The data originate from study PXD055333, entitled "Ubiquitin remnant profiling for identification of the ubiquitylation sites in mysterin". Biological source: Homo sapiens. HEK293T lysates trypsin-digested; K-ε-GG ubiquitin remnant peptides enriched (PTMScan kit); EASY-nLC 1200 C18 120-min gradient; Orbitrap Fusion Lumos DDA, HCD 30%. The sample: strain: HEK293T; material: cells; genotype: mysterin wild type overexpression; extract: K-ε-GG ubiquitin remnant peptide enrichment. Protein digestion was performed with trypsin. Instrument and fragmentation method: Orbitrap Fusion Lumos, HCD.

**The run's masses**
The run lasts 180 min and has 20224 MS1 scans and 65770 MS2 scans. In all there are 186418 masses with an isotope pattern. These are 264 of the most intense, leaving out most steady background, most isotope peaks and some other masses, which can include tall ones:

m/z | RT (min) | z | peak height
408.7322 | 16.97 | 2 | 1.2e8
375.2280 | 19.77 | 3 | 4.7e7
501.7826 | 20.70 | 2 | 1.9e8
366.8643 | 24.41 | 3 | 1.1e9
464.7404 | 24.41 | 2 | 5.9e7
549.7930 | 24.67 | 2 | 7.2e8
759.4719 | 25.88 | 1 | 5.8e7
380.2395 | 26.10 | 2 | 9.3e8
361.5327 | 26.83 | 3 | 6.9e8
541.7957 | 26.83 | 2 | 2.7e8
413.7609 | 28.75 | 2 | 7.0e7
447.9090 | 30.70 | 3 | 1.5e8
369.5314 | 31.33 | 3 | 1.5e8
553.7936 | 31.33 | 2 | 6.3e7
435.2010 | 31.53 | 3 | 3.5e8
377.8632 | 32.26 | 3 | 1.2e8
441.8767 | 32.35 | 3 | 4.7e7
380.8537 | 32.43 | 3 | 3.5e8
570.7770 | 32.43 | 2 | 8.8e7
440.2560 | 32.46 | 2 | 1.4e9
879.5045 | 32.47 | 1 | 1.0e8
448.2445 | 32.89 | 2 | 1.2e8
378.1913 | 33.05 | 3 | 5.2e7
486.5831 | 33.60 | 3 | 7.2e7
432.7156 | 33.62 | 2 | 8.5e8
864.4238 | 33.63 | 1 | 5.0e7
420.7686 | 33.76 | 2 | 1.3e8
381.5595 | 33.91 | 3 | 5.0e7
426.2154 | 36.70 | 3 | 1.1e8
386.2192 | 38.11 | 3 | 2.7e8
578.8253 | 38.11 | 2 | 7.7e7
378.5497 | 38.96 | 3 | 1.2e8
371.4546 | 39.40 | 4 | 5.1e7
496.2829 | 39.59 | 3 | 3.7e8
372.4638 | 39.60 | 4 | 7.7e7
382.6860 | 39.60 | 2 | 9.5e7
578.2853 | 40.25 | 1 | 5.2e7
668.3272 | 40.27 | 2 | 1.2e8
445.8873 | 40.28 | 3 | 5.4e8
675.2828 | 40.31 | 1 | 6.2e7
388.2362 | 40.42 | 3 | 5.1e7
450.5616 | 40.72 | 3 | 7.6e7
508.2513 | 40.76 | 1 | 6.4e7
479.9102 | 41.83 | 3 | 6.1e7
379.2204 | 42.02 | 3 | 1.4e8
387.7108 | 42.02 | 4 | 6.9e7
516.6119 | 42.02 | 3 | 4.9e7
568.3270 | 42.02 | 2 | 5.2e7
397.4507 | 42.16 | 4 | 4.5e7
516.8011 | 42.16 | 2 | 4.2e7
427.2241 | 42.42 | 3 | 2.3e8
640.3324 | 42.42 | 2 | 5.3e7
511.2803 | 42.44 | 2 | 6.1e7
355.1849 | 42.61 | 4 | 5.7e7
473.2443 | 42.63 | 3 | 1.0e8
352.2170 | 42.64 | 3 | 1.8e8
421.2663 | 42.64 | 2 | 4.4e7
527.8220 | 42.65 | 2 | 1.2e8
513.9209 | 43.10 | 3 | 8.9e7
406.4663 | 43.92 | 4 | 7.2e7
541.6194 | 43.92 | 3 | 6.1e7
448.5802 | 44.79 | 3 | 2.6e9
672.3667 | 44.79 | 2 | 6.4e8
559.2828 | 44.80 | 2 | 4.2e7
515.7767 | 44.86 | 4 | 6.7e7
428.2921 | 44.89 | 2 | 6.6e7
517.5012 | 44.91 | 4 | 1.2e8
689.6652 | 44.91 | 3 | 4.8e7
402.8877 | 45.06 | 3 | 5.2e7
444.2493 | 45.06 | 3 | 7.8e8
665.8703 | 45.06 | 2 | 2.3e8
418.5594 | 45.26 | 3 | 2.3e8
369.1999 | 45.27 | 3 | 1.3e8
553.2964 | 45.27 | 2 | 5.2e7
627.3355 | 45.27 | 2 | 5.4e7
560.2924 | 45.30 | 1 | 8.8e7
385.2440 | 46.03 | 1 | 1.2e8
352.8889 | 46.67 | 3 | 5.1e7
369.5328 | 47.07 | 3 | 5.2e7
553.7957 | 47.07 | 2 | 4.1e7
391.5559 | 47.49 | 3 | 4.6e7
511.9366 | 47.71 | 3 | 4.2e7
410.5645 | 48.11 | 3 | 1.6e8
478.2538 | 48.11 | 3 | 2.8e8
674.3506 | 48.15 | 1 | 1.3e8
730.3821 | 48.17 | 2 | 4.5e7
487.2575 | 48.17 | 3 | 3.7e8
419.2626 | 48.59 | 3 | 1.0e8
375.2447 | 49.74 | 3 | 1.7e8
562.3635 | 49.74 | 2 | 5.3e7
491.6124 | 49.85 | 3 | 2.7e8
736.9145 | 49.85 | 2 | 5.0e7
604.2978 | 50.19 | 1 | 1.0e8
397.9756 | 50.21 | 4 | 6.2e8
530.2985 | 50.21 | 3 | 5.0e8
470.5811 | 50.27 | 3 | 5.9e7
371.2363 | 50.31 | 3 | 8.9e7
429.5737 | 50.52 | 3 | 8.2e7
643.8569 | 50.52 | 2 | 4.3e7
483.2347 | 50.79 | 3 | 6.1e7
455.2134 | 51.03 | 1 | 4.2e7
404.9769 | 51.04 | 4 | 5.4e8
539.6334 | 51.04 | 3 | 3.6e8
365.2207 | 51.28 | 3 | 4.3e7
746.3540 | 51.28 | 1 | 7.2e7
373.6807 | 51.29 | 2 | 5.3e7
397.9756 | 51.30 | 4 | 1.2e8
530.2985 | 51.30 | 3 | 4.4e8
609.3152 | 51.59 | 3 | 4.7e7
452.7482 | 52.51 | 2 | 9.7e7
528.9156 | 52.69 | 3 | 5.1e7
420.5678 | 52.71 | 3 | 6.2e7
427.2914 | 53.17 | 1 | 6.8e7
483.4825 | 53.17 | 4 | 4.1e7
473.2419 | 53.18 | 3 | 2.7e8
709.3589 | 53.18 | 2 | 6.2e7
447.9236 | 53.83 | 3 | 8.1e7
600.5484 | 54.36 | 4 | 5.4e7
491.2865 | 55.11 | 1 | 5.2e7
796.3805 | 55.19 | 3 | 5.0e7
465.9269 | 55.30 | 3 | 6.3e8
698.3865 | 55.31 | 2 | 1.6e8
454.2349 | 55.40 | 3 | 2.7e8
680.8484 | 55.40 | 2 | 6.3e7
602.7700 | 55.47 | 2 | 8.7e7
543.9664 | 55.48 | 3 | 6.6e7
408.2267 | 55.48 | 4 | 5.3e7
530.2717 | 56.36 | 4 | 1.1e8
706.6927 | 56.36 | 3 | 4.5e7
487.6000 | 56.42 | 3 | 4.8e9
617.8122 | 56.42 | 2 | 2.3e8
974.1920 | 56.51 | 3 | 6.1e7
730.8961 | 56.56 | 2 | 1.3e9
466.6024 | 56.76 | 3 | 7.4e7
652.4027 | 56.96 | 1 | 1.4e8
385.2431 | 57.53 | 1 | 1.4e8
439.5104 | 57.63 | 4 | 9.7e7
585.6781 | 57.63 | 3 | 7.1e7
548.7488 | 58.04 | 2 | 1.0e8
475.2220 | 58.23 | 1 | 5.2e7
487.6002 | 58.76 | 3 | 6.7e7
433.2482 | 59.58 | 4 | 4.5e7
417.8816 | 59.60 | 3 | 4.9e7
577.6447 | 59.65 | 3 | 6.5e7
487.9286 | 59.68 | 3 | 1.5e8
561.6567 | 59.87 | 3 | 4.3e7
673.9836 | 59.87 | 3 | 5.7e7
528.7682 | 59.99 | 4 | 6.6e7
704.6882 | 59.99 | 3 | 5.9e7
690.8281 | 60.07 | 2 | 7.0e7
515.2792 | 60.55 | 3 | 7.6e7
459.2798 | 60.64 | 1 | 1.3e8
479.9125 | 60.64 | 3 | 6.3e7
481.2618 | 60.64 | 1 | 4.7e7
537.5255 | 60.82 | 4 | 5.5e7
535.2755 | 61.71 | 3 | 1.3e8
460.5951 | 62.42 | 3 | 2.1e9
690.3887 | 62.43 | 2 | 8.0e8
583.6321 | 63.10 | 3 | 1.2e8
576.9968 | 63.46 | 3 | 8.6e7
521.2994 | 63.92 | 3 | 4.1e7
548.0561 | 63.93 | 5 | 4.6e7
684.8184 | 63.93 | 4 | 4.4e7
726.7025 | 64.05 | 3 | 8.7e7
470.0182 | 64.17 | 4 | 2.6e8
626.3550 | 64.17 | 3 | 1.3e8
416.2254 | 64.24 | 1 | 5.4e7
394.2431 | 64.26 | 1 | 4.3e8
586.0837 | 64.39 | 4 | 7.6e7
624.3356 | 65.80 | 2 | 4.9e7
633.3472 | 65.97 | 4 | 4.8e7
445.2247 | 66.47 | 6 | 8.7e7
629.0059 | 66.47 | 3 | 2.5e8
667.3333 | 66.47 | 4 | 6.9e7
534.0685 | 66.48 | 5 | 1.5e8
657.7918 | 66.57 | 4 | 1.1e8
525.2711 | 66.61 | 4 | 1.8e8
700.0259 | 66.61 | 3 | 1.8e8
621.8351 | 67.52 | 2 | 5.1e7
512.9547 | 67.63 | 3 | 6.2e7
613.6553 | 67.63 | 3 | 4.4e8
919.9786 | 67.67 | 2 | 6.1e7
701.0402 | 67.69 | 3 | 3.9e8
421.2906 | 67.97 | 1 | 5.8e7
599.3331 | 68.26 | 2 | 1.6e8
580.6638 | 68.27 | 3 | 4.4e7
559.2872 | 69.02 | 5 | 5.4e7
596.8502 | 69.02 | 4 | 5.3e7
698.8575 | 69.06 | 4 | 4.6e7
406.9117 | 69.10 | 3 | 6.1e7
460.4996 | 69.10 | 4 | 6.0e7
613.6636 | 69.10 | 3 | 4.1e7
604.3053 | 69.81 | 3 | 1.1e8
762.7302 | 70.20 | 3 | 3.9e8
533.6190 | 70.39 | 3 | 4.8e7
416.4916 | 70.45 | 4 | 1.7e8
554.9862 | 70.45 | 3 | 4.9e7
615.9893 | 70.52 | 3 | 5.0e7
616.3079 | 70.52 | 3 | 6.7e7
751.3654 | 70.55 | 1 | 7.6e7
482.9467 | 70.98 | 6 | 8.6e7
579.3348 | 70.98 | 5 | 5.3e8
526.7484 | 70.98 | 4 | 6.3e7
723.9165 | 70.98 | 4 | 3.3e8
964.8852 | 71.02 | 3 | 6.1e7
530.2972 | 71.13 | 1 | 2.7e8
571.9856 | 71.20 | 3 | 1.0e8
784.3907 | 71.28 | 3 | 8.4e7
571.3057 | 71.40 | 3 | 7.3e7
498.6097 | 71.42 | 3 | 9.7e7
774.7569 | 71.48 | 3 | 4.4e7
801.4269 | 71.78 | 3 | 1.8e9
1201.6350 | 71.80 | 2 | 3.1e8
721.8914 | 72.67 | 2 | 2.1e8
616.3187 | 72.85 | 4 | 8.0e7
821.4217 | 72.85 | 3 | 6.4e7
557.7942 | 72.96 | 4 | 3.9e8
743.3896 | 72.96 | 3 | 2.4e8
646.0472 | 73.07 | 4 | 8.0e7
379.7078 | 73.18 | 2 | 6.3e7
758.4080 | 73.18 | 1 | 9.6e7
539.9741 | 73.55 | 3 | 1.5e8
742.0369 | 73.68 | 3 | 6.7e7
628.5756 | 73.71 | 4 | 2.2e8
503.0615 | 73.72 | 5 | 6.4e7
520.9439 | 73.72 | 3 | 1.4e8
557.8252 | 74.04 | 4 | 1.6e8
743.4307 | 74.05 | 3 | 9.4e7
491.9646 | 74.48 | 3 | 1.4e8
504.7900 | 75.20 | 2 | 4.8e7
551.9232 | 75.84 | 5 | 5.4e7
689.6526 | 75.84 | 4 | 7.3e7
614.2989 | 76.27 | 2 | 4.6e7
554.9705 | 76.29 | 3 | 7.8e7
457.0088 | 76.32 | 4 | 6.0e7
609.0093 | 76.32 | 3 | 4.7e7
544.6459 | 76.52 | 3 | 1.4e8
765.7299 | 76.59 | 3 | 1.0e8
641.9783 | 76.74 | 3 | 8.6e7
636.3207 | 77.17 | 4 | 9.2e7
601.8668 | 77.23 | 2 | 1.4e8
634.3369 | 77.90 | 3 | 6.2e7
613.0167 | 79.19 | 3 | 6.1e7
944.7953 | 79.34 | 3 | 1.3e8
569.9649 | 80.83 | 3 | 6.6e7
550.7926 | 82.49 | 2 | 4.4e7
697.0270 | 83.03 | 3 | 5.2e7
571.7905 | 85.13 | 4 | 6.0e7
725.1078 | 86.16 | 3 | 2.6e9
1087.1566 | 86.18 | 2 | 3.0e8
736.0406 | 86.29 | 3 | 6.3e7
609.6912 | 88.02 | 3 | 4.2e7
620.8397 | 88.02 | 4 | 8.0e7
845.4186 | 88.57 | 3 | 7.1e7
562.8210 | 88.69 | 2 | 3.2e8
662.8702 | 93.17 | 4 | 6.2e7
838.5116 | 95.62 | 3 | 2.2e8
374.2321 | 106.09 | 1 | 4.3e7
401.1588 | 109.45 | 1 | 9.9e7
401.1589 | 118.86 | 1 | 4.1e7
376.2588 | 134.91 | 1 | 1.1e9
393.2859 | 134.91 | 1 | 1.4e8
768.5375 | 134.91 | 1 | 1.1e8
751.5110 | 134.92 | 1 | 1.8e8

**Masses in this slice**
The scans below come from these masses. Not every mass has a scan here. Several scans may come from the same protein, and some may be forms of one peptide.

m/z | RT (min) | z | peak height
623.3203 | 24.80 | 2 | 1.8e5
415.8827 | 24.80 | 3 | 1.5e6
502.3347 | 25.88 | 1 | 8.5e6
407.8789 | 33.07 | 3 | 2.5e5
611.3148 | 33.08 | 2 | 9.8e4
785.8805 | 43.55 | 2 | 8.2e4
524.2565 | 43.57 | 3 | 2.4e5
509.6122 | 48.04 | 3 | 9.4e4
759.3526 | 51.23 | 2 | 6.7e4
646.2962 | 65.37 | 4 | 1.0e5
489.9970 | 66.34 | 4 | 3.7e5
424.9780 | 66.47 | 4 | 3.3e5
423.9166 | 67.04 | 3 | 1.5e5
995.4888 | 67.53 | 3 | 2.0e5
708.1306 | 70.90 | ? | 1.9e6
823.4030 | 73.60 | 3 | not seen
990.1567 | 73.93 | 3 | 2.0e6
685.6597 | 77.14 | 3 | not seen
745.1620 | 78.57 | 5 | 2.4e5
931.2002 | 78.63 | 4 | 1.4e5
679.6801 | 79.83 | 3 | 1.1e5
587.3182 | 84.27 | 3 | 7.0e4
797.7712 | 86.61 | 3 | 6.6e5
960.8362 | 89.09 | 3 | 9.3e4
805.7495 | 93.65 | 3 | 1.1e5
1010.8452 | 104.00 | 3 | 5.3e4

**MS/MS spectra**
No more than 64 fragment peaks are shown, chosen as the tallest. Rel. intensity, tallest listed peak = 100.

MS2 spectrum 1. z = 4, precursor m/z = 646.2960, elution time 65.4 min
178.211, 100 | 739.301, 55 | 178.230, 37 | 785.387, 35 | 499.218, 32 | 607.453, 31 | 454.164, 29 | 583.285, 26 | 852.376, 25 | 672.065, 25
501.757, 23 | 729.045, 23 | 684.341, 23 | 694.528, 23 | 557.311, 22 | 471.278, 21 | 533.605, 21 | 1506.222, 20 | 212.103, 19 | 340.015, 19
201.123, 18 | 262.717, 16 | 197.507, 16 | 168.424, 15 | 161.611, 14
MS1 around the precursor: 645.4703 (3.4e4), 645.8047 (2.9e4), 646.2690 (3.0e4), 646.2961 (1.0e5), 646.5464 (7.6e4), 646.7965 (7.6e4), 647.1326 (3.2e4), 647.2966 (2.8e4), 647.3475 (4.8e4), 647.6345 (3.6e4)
Peak labels:
583.285: y(4)
684.341: y(5) +T
785.387: y(6) +T
454.164: b(5)
739.301: b(8) +IGD
852.376: b(9) +I
499.218: y(8)-NH3 2+
Peptide matches: {"DHSGGIGDIC[+57.0215]K[+114.0429]SINNDTTYC[+57.0215]IK": "fairly high, 90%"}
Source protein: Endoribonuclease LACTB2 (LACTB2, Q53H82)

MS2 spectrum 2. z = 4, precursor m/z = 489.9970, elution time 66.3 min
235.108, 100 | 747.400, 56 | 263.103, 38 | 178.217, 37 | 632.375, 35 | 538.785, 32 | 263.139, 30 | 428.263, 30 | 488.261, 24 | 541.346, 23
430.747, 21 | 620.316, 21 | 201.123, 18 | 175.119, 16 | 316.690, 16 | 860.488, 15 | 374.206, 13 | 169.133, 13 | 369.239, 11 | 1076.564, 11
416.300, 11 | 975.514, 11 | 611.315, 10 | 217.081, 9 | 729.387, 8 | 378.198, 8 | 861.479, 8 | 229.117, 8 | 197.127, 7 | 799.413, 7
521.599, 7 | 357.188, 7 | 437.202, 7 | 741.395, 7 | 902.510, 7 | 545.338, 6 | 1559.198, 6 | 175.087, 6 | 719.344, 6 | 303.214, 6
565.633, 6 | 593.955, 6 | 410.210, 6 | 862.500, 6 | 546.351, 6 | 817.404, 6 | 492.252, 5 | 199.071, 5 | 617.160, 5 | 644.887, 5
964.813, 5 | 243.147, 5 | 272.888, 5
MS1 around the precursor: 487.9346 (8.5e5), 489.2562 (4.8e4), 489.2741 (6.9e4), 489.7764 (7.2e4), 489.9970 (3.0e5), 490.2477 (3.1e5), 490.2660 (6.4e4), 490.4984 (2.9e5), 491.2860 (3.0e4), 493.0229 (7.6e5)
Peak labels: no ion series assigned
Peptide matches: unknown

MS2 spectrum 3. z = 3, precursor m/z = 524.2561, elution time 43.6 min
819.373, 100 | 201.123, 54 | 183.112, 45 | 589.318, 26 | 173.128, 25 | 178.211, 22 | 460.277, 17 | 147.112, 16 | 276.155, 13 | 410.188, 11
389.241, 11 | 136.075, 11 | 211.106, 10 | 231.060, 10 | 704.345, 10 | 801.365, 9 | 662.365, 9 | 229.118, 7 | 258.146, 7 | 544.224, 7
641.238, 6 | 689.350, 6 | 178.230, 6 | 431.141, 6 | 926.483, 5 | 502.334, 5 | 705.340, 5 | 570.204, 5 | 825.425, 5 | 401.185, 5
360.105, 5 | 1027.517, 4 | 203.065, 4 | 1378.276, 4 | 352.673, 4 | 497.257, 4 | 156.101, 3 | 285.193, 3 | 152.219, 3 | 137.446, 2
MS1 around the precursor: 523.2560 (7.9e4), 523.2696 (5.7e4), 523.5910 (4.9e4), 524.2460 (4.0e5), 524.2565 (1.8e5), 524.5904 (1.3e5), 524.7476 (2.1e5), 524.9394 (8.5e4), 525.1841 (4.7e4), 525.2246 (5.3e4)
Peak labels:
147.112: y(1) +K
502.334: y(3) +IK[+114.0429]
662.365: y(4) +C[+57.0215]
825.425: y(5) +Y
926.483: y(6) +T
1027.517: y(7) +T
201.123: b(2) +SI
183.112: b(2)-H2O
173.128: a(2)
136.075: imm Y
Peptide matches: {"SINNDTTYC[+57.0215]IK[+114.0429]K": "high, 98%"}
Source protein: Endoribonuclease LACTB2 (LACTB2, Q53H82)

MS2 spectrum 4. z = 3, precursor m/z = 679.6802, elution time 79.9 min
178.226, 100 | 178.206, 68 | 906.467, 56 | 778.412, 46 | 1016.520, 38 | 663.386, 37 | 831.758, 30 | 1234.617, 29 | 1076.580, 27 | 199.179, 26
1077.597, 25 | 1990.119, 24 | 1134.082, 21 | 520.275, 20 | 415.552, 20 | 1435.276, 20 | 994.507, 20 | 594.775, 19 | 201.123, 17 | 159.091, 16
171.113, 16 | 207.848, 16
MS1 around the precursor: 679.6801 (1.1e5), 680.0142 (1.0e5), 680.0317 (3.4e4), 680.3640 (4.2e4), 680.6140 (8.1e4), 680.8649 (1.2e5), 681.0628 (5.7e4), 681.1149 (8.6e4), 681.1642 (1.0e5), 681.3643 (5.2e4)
Peak labels:
663.386: y(5)
778.412: y(6) +D
906.467: y(7) +Q
1076.580: y(9) +GL
Peptide matches: {"ESGK[+114.0429]ASSSLGLQDFDLLR": "low, 60%"}
Source protein: Protein kinase C iota type (PRKCI, P41743), if the peptide is right

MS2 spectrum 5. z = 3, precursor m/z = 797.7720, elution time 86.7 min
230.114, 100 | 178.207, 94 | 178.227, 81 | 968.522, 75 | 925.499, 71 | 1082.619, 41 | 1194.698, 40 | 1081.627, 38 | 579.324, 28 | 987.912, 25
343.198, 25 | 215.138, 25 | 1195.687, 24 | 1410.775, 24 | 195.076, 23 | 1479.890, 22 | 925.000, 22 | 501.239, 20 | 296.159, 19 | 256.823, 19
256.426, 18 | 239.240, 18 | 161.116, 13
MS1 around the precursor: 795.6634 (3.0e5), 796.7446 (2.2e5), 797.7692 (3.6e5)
Peak labels:
579.324: y(4)
968.522: y(6) +FK[+114.0429]
1194.698: y(8) +LI
925.000: y(14) 2+
230.114: b(2) +TQ
343.198: b(3) +I
Peptide matches: {"TQILSPNTQDVLIFK[+114.0429]LYQR": "fairly high, 90%"}
Source protein: N-acetylgalactosamine kinase (GALK2, Q01415)

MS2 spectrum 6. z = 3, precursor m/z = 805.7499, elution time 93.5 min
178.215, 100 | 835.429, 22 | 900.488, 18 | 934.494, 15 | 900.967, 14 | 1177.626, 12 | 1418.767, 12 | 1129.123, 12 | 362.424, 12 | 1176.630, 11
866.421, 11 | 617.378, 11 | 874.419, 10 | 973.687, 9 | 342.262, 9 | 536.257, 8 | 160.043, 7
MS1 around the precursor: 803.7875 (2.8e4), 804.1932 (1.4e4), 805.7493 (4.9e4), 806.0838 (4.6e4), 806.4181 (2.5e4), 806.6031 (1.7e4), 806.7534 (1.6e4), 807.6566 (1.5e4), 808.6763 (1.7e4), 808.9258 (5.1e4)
Peak labels:
835.429: y(7)
934.494: y(8) +V
1176.630: y(10) +EL
1418.767: y(11) +K[+114.0429]
900.488: y(15) 2+
1177.626: y(10) 13C
Peptide matches: {"C[+57.0215]PSVATPGQVK[+114.0429]ELVEAELFAR": "fairly high, 90%"}
Source protein: E3 ubiquitin-protein ligase RNF14 (RNF14, Q9UBS8)

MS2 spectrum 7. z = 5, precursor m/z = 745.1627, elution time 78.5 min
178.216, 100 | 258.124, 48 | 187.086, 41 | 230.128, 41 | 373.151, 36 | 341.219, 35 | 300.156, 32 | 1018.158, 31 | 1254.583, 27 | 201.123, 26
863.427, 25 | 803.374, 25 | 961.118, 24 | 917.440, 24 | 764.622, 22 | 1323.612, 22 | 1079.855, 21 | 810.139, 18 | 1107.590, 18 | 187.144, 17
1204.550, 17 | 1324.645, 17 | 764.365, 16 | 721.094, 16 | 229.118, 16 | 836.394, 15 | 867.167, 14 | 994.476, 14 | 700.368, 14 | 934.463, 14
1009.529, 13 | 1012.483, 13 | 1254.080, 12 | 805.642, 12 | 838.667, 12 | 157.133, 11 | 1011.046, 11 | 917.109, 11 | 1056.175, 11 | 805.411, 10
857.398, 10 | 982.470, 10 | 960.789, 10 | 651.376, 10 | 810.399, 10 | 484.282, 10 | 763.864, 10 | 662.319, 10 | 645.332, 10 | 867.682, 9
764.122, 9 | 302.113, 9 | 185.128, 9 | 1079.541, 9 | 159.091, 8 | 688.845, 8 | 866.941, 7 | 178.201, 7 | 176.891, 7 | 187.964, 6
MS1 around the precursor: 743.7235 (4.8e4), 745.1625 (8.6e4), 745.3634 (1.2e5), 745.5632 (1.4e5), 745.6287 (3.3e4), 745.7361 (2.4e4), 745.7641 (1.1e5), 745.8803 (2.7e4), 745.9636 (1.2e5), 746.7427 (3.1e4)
Peak labels:
341.219: y(3) +PPK
700.368: y(8)
863.427: y(9) +Y
934.463: y(10) +A
1323.612: y(13) +PEY
662.319: y(13) 2+
1204.550: y(22) 2+
803.374: y(22) 3+
1254.080: y(23) 2+ +V
836.394: y(23) 3+
917.109: y(24) 3+ +K[+114.0429]
960.789: y(25) 3+ +M
994.476: y(26) 3+ +T
1018.158: y(27) 3+ +A
1079.541: y(29) 3+ +AI
258.124: b(2) +AW
373.151: b(3) +D
1056.175: b(27) 3+
1079.855: b(28) 3+ +A
917.440: y(10)-NH3
230.128: a(2)
157.133: int. IA-CO
185.128: int. IA
201.123: int. DI-CO
229.118: int. DI
300.156: int. DIA
302.113: int. WD
159.091: imm W
961.118: y(25) 3+ 13C
1254.583: y(23) 2+ 13C
Peptide matches: {"AWDIAIATMK[+114.0429]VGEVC[+57.0215]HITC[+57.0215]KPEYAYGSAGSPPK": "fairly high, 95%"}
Source protein: Peptidyl-prolyl cis-trans isomerase FKBP4 (FKBP4, Q02790)

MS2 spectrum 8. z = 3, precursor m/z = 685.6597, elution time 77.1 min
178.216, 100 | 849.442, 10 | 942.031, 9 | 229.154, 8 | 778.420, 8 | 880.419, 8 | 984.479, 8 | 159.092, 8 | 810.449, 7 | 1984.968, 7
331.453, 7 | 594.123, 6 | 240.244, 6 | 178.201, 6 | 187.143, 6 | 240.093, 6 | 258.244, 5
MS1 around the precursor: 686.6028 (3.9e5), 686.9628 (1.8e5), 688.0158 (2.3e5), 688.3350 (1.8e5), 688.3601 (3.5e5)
Peak labels:
778.420: y(6)
849.442: y(7) +A
Peptide matches: {"M[+15.9949]GQFYYSAK[+114.0429]AFDVLER": "low, 60%"}
Source protein: Intraflagellar transport protein 56 (IFT56, A0AVF1), if the peptide is right

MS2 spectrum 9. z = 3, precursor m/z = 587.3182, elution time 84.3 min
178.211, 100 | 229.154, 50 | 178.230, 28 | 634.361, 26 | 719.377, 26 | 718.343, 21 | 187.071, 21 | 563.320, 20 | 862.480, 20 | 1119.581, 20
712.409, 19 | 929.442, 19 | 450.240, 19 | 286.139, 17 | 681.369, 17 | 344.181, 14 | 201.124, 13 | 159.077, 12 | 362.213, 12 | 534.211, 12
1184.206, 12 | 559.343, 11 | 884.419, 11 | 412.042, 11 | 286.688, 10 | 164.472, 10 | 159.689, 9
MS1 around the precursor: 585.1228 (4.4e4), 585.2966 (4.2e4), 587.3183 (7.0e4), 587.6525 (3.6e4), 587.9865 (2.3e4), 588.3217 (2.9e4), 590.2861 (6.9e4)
Peak labels:
450.240: y(4)
563.320: y(5) +I
634.361: y(6) +A
862.480: y(8) +DI
1119.581: y(10) +AW
681.369: y(11) 2+ +K[+114.0429]
187.071: b(2) +GE
286.139: b(3) +V
712.409: b(6) +IK[+114.0429]A
159.077: a(2)
Peptide matches: {"GEVIK[+114.0429]AWDIAIATMK": "high, 99%"}
Source protein: Peptidyl-prolyl cis-trans isomerase FKBP4 (FKBP4, Q02790)

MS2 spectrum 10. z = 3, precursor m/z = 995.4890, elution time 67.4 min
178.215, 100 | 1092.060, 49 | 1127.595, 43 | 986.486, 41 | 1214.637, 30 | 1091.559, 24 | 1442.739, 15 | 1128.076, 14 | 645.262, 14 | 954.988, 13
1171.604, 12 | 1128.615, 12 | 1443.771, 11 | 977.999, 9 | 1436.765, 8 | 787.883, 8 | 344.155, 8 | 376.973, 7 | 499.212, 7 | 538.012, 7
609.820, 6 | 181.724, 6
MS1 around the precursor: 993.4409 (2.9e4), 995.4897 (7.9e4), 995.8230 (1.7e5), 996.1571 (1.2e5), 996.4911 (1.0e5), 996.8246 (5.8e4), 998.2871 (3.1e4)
Peak labels:
1127.595: y(9)
1214.637: y(10) +S
1442.739: y(12) +DI
986.486: y(17) 2+
1091.559: y(19) 2+ +PL
499.212: b(6)-H2O
344.155: int. SGAQ
1092.060: y(19) 2+ 13C
Peptide matches: {"ATESGAQSAPLPM[+15.9949]EGVDISPK[+114.0429]QDEGVLK": "low, 55%"}
Source protein: Peptidyl-prolyl cis-trans isomerase FKBP4 (FKBP4, Q02790), if the peptide is right

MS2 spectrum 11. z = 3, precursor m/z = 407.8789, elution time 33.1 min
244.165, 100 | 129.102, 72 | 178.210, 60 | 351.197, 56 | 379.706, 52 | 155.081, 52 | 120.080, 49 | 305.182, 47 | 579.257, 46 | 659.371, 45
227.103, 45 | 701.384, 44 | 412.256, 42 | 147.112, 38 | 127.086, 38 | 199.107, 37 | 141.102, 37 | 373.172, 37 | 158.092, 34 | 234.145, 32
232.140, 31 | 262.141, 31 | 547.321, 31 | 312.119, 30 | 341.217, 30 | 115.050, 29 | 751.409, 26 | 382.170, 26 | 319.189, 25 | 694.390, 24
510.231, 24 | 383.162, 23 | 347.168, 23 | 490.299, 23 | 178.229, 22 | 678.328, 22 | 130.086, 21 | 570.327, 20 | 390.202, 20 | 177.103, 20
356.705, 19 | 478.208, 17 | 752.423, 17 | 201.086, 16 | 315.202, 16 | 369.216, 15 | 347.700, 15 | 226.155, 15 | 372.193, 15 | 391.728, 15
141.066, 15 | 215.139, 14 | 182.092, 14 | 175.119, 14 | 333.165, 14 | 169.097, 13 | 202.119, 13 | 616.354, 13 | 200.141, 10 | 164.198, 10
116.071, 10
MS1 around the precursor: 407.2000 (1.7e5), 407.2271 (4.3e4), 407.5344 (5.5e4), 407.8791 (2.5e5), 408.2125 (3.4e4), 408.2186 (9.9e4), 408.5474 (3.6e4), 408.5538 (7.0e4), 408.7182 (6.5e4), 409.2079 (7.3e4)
Peak labels:
147.112: y(1) +K
234.145: y(2) +S
305.182: y(3) +A
547.321: y(4) +K[+114.0429]
694.390: y(5) +F
347.700: y(5) 2+
751.409: y(6) +G
129.102: y(1)-H2O
130.086: y(1)-NH3
182.092: b(2)-H2O
312.119: b(3)-NH3
382.170: b(4)-H2O
383.162: b(4)-NH3
510.231: b(6)-H2O
347.168: int. AAGF
120.080: imm F
Peptide matches: {"QAEAAGFK[+114.0429]ASK": "high, 99%"}
Source protein: Intraflagellar transport protein 56 (IFT56, A0AVF1)

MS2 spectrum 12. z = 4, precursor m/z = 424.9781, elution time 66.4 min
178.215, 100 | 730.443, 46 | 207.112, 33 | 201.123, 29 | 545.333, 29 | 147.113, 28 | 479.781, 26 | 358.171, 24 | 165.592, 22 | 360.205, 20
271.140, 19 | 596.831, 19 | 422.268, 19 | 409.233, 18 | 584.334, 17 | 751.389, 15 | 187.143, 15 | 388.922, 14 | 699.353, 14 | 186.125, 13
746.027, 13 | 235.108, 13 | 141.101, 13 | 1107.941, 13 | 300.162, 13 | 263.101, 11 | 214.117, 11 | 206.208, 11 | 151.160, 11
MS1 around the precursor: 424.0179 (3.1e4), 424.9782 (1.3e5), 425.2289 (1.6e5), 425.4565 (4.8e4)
Peak labels:
147.113: y(1) +K
545.333: y(5)
730.443: y(7) +GK
422.268: y(8) 2+ +L
479.781: y(9) 2+ +D
596.831: y(11) 2+ +SF
358.171: b(2) +DK[+114.0429]
Peptide matches: {"DK[+114.0429]FSFDLGKGEVIK": "high, 99%"}
Source protein: Peptidyl-prolyl cis-trans isomerase FKBP4 (FKBP4, Q02790)

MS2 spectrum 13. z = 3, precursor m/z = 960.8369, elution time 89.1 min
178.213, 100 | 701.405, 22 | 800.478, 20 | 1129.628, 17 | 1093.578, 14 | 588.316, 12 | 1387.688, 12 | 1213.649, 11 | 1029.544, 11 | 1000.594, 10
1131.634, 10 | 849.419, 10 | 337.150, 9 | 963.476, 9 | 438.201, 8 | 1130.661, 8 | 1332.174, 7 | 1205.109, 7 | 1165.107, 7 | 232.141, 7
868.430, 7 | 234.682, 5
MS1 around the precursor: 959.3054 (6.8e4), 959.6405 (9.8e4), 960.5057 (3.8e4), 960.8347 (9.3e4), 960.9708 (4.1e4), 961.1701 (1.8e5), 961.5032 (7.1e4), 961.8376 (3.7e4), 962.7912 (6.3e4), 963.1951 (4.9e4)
Peak labels:
232.141: y(2) +GR
588.316: y(4) +NK[+114.0429]
701.405: y(5) +L
800.478: y(6) +V
1000.594: y(8) +SL
1129.628: y(9) +E
1093.578: b(10)
337.150: b(3)-H2O
438.201: b(4)-H2O
849.419: b(8)-H2O
963.476: b(9)-NH3
Peptide matches: {"EPQTPTNVIILSEAEEESLVLNK[+114.0429]GR": "fairly high, 90%"}
Source protein: Nuclear pore complex protein Nup88 (NUP88, Q99567)

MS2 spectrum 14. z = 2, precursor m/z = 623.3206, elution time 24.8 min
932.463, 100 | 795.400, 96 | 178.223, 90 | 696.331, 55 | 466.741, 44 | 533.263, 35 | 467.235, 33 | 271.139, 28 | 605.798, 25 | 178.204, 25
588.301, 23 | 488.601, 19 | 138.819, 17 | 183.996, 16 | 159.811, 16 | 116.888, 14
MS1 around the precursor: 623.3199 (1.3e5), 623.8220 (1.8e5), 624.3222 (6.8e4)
Peak labels:
533.263: y(5)
696.331: y(6) +Y
795.400: y(7) +V
932.463: y(8) +H
466.741: y(8) 2+
Peptide matches: {"AK[+114.0429]HVYSEAAR": "fairly high, 90%"}
Source protein: N-acetylgalactosamine kinase (GALK2, Q01415)

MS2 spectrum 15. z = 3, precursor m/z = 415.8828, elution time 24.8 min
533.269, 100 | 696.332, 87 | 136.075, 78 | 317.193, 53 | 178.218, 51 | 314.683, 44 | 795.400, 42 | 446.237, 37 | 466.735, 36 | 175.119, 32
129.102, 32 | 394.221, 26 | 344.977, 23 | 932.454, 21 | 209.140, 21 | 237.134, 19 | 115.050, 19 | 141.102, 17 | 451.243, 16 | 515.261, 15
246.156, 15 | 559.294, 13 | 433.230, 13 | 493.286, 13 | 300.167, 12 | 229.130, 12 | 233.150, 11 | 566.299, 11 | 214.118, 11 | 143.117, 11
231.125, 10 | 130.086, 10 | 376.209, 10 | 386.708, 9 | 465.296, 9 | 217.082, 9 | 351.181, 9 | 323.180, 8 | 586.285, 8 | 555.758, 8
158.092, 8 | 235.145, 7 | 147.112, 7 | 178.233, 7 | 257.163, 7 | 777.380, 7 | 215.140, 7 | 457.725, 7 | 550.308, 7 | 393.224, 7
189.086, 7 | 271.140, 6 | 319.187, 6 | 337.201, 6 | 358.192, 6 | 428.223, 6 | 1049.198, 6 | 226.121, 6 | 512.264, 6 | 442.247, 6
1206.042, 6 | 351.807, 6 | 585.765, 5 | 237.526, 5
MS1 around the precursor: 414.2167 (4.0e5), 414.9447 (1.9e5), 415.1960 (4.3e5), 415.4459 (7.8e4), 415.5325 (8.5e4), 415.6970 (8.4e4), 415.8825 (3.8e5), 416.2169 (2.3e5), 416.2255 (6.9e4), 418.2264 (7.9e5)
Same neutral mass as scan 14, at another charge and at about the same time. Shared peaks include that scan's y(5), y(6), y(7), y(8) and y(8) 2+.
Peak labels:
175.119: y(1) +R
246.156: y(2) +A
317.193: y(3) +A
446.237: y(4) +E
533.269: y(5) +S
696.332: y(6) +Y
795.400: y(7) +V
932.454: y(8) +H
466.735: y(8) 2+
451.243: b(3) +AK[+114.0429]H
226.121: b(3) 2+
550.308: b(4) +V
158.092: y(1)-NH3
229.130: y(2)-NH3
300.167: y(3)-NH3
428.223: y(4)-H2O
515.261: y(5)-H2O
777.380: y(7)-H2O
457.725: y(8)-H2O 2+
433.230: b(3)-H2O
189.086: int. SE-CO
209.140: int. HV-CO
217.082: int. SE
237.134: int. HV
136.075: imm Y
Peptide matches: {"AK[+114.0429]HVYSEAAR": "high, 99%"}
Source protein: N-acetylgalactosamine kinase (GALK2, Q01415)

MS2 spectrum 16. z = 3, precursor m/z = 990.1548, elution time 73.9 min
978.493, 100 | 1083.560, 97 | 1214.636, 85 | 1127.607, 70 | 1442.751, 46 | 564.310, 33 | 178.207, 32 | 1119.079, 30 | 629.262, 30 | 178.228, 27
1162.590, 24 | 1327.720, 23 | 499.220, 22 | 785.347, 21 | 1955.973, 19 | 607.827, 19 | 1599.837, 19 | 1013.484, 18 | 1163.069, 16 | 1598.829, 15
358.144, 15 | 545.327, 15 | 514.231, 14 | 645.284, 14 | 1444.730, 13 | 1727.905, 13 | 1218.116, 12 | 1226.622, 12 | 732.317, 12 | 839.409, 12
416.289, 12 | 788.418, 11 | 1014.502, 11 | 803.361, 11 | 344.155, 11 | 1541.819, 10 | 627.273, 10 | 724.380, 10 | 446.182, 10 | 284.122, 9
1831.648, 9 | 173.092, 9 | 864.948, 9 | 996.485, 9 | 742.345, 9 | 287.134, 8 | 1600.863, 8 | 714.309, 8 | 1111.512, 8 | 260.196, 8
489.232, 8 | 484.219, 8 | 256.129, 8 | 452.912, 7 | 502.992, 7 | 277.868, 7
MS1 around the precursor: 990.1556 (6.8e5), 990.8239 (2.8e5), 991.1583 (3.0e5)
Peak labels:
260.196: y(2) +LK
416.289: y(4) +GV
545.327: y(5) +E
788.418: y(7) +QD
1127.607: y(9) +PK[+114.0429]
564.310: y(9) 2+
1214.636: y(10) +S
607.827: y(10) 2+
1327.720: y(11) +I
1442.751: y(12) +D
1541.819: y(13) +V
1598.829: y(14) +G
1955.973: y(17) +PME
978.493: y(17) 2+
1083.560: y(19) 2+ +PL
1119.079: y(20) 2+ +A
1162.590: y(21) 2+ +S
1226.622: y(22) 2+ +Q
173.092: b(2) +AT
446.182: b(5) +ESG
645.284: b(7) +AQ
732.317: b(8) +S
803.361: b(9) +A
1013.484: b(11) +PL
1218.116: y(22)-NH3 2+
284.122: b(3)-H2O
499.220: b(6)-H2O
627.273: b(7)-H2O
714.309: b(8)-H2O
785.347: b(9)-H2O
256.129: int. SAP
287.134: int. AQS
344.155: int. SGAQ
358.144: int. PME
514.231: int. PMEGV
629.262: int. PMEGVD
1599.837: y(14) 13C
Peptide matches: {"ATESGAQSAPLPMEGVDISPK[+114.0429]QDEGVLK": "high, 99%"}
Source protein: Peptidyl-prolyl cis-trans isomerase FKBP4 (FKBP4, Q02790)

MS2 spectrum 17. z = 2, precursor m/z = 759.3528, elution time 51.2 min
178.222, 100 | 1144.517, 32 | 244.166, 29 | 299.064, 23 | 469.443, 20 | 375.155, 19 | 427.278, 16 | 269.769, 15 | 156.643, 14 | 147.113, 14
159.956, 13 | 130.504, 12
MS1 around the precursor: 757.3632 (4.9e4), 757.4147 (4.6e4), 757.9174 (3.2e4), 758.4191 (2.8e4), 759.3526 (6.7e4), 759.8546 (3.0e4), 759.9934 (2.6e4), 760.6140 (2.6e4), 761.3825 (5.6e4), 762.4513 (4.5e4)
Peak labels:
147.113: y(1) +K
244.166: y(2) +P
1144.517: y(10)
Peptide matches: {"MK[+114.0429]GLEEPEMDPK": "fairly high, 90%"}
Source protein: Heterogeneous nuclear ribonucleoprotein U-like protein 2 (HNRNPUL2, Q1KMD3)

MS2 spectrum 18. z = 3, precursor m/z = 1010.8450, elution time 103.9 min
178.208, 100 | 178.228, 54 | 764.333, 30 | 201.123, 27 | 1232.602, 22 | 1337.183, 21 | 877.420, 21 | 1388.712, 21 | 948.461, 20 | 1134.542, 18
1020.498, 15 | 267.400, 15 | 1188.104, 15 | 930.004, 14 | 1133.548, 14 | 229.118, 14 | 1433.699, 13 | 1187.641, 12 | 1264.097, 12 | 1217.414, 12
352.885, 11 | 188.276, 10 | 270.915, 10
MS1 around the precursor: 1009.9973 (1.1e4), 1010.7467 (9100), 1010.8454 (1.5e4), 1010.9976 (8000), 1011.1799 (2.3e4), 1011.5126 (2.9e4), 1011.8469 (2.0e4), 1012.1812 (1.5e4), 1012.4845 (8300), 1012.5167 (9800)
Peak labels:
764.333: y(7)
877.420: y(8) +L
948.461: y(9) +A
1133.548: y(11) +NA
1232.602: y(12) +V
1388.712: y(14) +GV
1337.183: y(24) 2+
229.118: b(2) +DL
201.123: a(2)
1134.542: y(11) 13C
Peptide matches: {"DLEPTTPQEYILK[+114.0429]GVVNAALGQEMGSR": "fairly high, 90%"}
Source protein: Intraflagellar transport protein 56 (IFT56, A0AVF1)

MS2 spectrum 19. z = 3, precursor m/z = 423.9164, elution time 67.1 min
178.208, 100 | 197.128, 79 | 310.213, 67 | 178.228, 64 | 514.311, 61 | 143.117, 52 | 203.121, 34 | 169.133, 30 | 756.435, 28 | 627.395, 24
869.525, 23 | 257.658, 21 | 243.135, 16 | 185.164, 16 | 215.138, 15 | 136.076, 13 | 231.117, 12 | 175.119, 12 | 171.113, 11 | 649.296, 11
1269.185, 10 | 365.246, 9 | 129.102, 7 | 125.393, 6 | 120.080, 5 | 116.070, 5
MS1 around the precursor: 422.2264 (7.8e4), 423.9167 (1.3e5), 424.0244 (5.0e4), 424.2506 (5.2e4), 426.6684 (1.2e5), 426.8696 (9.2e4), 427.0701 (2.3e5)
Peak labels:
175.119: y(1) +R
257.658: y(3) 2+ +PK[+114.0429]
627.395: y(4) +L
869.525: y(6) +LE
171.113: b(2) +GL
514.311: b(5) +MVL
756.435: b(7) +EL
143.117: a(2)
Peptide matches: {"GLMVLELPK[+114.0429]R": "high, 99%"}
Source protein: Nuclear pore complex protein Nup88 (NUP88, Q99567)

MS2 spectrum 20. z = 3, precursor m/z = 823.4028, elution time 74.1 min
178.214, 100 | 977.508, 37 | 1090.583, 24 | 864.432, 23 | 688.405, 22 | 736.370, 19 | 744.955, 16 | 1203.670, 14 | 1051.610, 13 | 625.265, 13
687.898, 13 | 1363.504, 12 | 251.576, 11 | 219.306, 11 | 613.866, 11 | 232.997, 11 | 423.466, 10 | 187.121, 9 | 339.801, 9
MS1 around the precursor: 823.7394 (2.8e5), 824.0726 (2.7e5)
Peak labels:
736.370: y(5)
864.432: y(6) +Q
977.508: y(7) +I
1090.583: y(8) +L
1203.670: y(9) +L
Peptide matches: {"AATGNTSEGEEAFLLIQSEK[+114.0429]MK": "low, 60%"}
Source protein: Intraflagellar transport protein 56 (IFT56, A0AVF1), if the peptide is right

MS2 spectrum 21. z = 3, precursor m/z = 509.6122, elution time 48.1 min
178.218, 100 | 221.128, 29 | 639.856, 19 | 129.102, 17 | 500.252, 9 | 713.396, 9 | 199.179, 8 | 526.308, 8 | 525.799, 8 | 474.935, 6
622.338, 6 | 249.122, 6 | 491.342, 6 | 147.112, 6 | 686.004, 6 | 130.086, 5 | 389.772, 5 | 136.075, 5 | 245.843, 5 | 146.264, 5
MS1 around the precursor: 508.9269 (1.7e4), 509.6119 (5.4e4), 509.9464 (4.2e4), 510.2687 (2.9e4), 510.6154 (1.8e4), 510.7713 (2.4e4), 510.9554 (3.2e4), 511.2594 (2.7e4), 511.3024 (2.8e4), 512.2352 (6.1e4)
Peak labels:
147.112: y(1) +K
525.799: y(7) 2+
639.856: y(9) 2+ +VE
249.122: b(2) +TF
129.102: y(1)-H2O
130.086: y(1)-NH3
221.128: a(2)
136.075: imm Y
Peptide matches: {"TFVEKYEK[+114.0429]QIK": "low, 55%", "TFVEK[+114.0429]YEKQIK": "very low, 35%"}
Localization is not certain.
Source protein: Hsp90 co-chaperone Cdc37 (CDC37, Q16543)

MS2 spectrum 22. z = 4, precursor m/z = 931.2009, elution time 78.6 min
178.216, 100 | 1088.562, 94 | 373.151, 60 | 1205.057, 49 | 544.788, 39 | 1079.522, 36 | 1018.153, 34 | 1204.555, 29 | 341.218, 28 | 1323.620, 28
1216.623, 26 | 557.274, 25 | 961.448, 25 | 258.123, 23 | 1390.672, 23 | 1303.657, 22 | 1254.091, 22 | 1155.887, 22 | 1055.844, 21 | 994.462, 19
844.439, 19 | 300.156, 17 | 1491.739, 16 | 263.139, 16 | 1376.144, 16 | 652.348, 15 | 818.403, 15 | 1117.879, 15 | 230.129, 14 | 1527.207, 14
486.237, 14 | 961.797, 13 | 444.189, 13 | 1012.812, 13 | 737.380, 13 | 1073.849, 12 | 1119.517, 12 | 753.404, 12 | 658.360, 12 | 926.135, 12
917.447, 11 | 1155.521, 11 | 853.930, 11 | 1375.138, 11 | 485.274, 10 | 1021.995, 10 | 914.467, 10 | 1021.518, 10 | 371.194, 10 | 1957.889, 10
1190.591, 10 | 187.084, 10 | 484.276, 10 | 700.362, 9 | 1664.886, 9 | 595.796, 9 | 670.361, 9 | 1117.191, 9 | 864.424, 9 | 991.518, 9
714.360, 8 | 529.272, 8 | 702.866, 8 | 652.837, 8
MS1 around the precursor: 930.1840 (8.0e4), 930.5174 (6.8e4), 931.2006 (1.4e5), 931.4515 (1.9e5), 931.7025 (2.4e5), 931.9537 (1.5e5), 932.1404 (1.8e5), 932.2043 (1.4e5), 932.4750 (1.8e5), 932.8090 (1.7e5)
Same neutral mass as scan 7, at another charge and at about the same time. Recurring here: that scan's y(3), y(8), y(13), y(22) 2+, y(23) 2+, y(26) 3+, y(27) 3+ and y(29) 3+.
Peak labels:
341.218: y(3) +PPK
485.274: y(5) +GS
700.362: y(8) +GSA
1323.620: y(13)
1204.555: y(22) 2+
1254.091: y(23) 2+ +V
994.462: y(26) 3+ +TMK[+114.0429]
1018.153: y(27) 3+ +A
1055.844: y(28) 3+ +I
1079.522: y(29) 3+ +A
258.123: b(2) +AW
373.151: b(3) +D
486.237: b(4) +I
557.274: b(5) +A
670.361: b(6) +I
917.447: y(10)-NH3
652.348: b(6)-H2O
230.129: a(2)
300.156: int. DIA
1205.057: y(22) 2+ 13C
Peptide matches: {"AWDIAIATMK[+114.0429]VGEVC[+57.0215]HITC[+57.0215]KPEYAYGSAGSPPK": "fairly high, 90%"}
Source protein: Peptidyl-prolyl cis-trans isomerase FKBP4 (FKBP4, Q02790)

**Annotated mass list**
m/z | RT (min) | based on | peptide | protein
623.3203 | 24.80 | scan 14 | AK[+114.0429]HVYSEAAR | GALK2
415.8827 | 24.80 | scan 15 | AK[+114.0429]HVYSEAAR | GALK2
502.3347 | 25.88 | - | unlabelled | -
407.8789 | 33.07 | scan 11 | QAEAAGFK[+114.0429]ASK | IFT56
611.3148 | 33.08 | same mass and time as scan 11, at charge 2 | QAEAAGFK[+114.0429]ASK | IFT56
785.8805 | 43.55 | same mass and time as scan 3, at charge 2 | SINNDTTYC[+57.0215]IK[+114.0429]K | LACTB2
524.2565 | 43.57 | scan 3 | SINNDTTYC[+57.0215]IK[+114.0429]K | LACTB2
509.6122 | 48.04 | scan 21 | TFVEKYEK[+114.0429]QIK (site uncertain) | CDC37
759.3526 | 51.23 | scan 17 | MK[+114.0429]GLEEPEMDPK | HNRNPUL2
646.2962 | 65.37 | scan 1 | DHSGGIGDIC[+57.0215]K[+114.0429]SINNDTTYC[+57.0215]IK | LACTB2
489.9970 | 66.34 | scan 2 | unlabelled | -
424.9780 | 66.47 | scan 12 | DK[+114.0429]FSFDLGKGEVIK | FKBP4
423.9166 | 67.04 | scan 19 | GLMVLELPK[+114.0429]R | NUP88
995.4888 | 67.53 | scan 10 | ATESGAQSAPLPM[+15.9949]EGVDISPK[+114.0429]QDEGVLK (uncertain) | FKBP4, if the peptide is right
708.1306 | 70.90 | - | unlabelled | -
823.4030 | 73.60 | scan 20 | AATGNTSEGEEAFLLIQSEK[+114.0429]MK (uncertain) | IFT56, if the peptide is right
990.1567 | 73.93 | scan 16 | ATESGAQSAPLPMEGVDISPK[+114.0429]QDEGVLK | FKBP4
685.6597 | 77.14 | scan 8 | M[+15.9949]GQFYYSAK[+114.0429]AFDVLER (uncertain) | IFT56, if the peptide is right
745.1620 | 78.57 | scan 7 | AWDIAIATMK[+114.0429]VGEVC[+57.0215]HITC[+57.0215]KPEYAYGSAGSPPK | FKBP4
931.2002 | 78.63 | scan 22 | AWDIAIATMK[+114.0429]VGEVC[+57.0215]HITC[+57.0215]KPEYAYGSAGSPPK | FKBP4
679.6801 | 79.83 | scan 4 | ESGK[+114.0429]ASSSLGLQDFDLLR (uncertain) | PRKCI, if the peptide is right
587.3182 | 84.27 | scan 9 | GEVIK[+114.0429]AWDIAIATMK | FKBP4
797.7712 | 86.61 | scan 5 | TQILSPNTQDVLIFK[+114.0429]LYQR | GALK2
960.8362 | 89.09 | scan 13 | EPQTPTNVIILSEAEEESLVLNK[+114.0429]GR | NUP88
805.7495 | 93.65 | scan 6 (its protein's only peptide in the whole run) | C[+57.0215]PSVATPGQVK[+114.0429]ELVEAELFAR | RNF14 (rests on one peptide)
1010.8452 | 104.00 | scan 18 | DLEPTTPQEYILK[+114.0429]GVVNAALGQEMGSR | IFT56

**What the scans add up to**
- Scans 1 and 3: 2 peptides of Endoribonuclease LACTB2 (LACTB2, Q53H82). These scans cover residues 81-103 of its 288 residues.
- Scans 5, 14 and 15: 2 peptides of N-acetylgalactosamine kinase (GALK2, Q01415). These scans cover residues 313-341 of its 458 residues.
- Scans 7, 9, 12, 16 and 22: 4 peptides of Peptidyl-prolyl cis-trans isomerase FKBP4 (FKBP4, Q02790). These scans cover residues 8-35 and 75-121 of its 459 residues. Scan 10 may belong here too.
- Scans 11 and 18: 2 peptides of Intraflagellar transport protein 56 (IFT56, A0AVF1). These scans cover residues 109-119 and 310-336 of its 554 residues. Scans 8 and 20 may belong here too.
- Scans 13 and 19: 2 peptides of Nuclear pore complex protein Nup88 (NUP88, Q99567). These scans cover residues 130-139 and 204-228 of its 741 residues.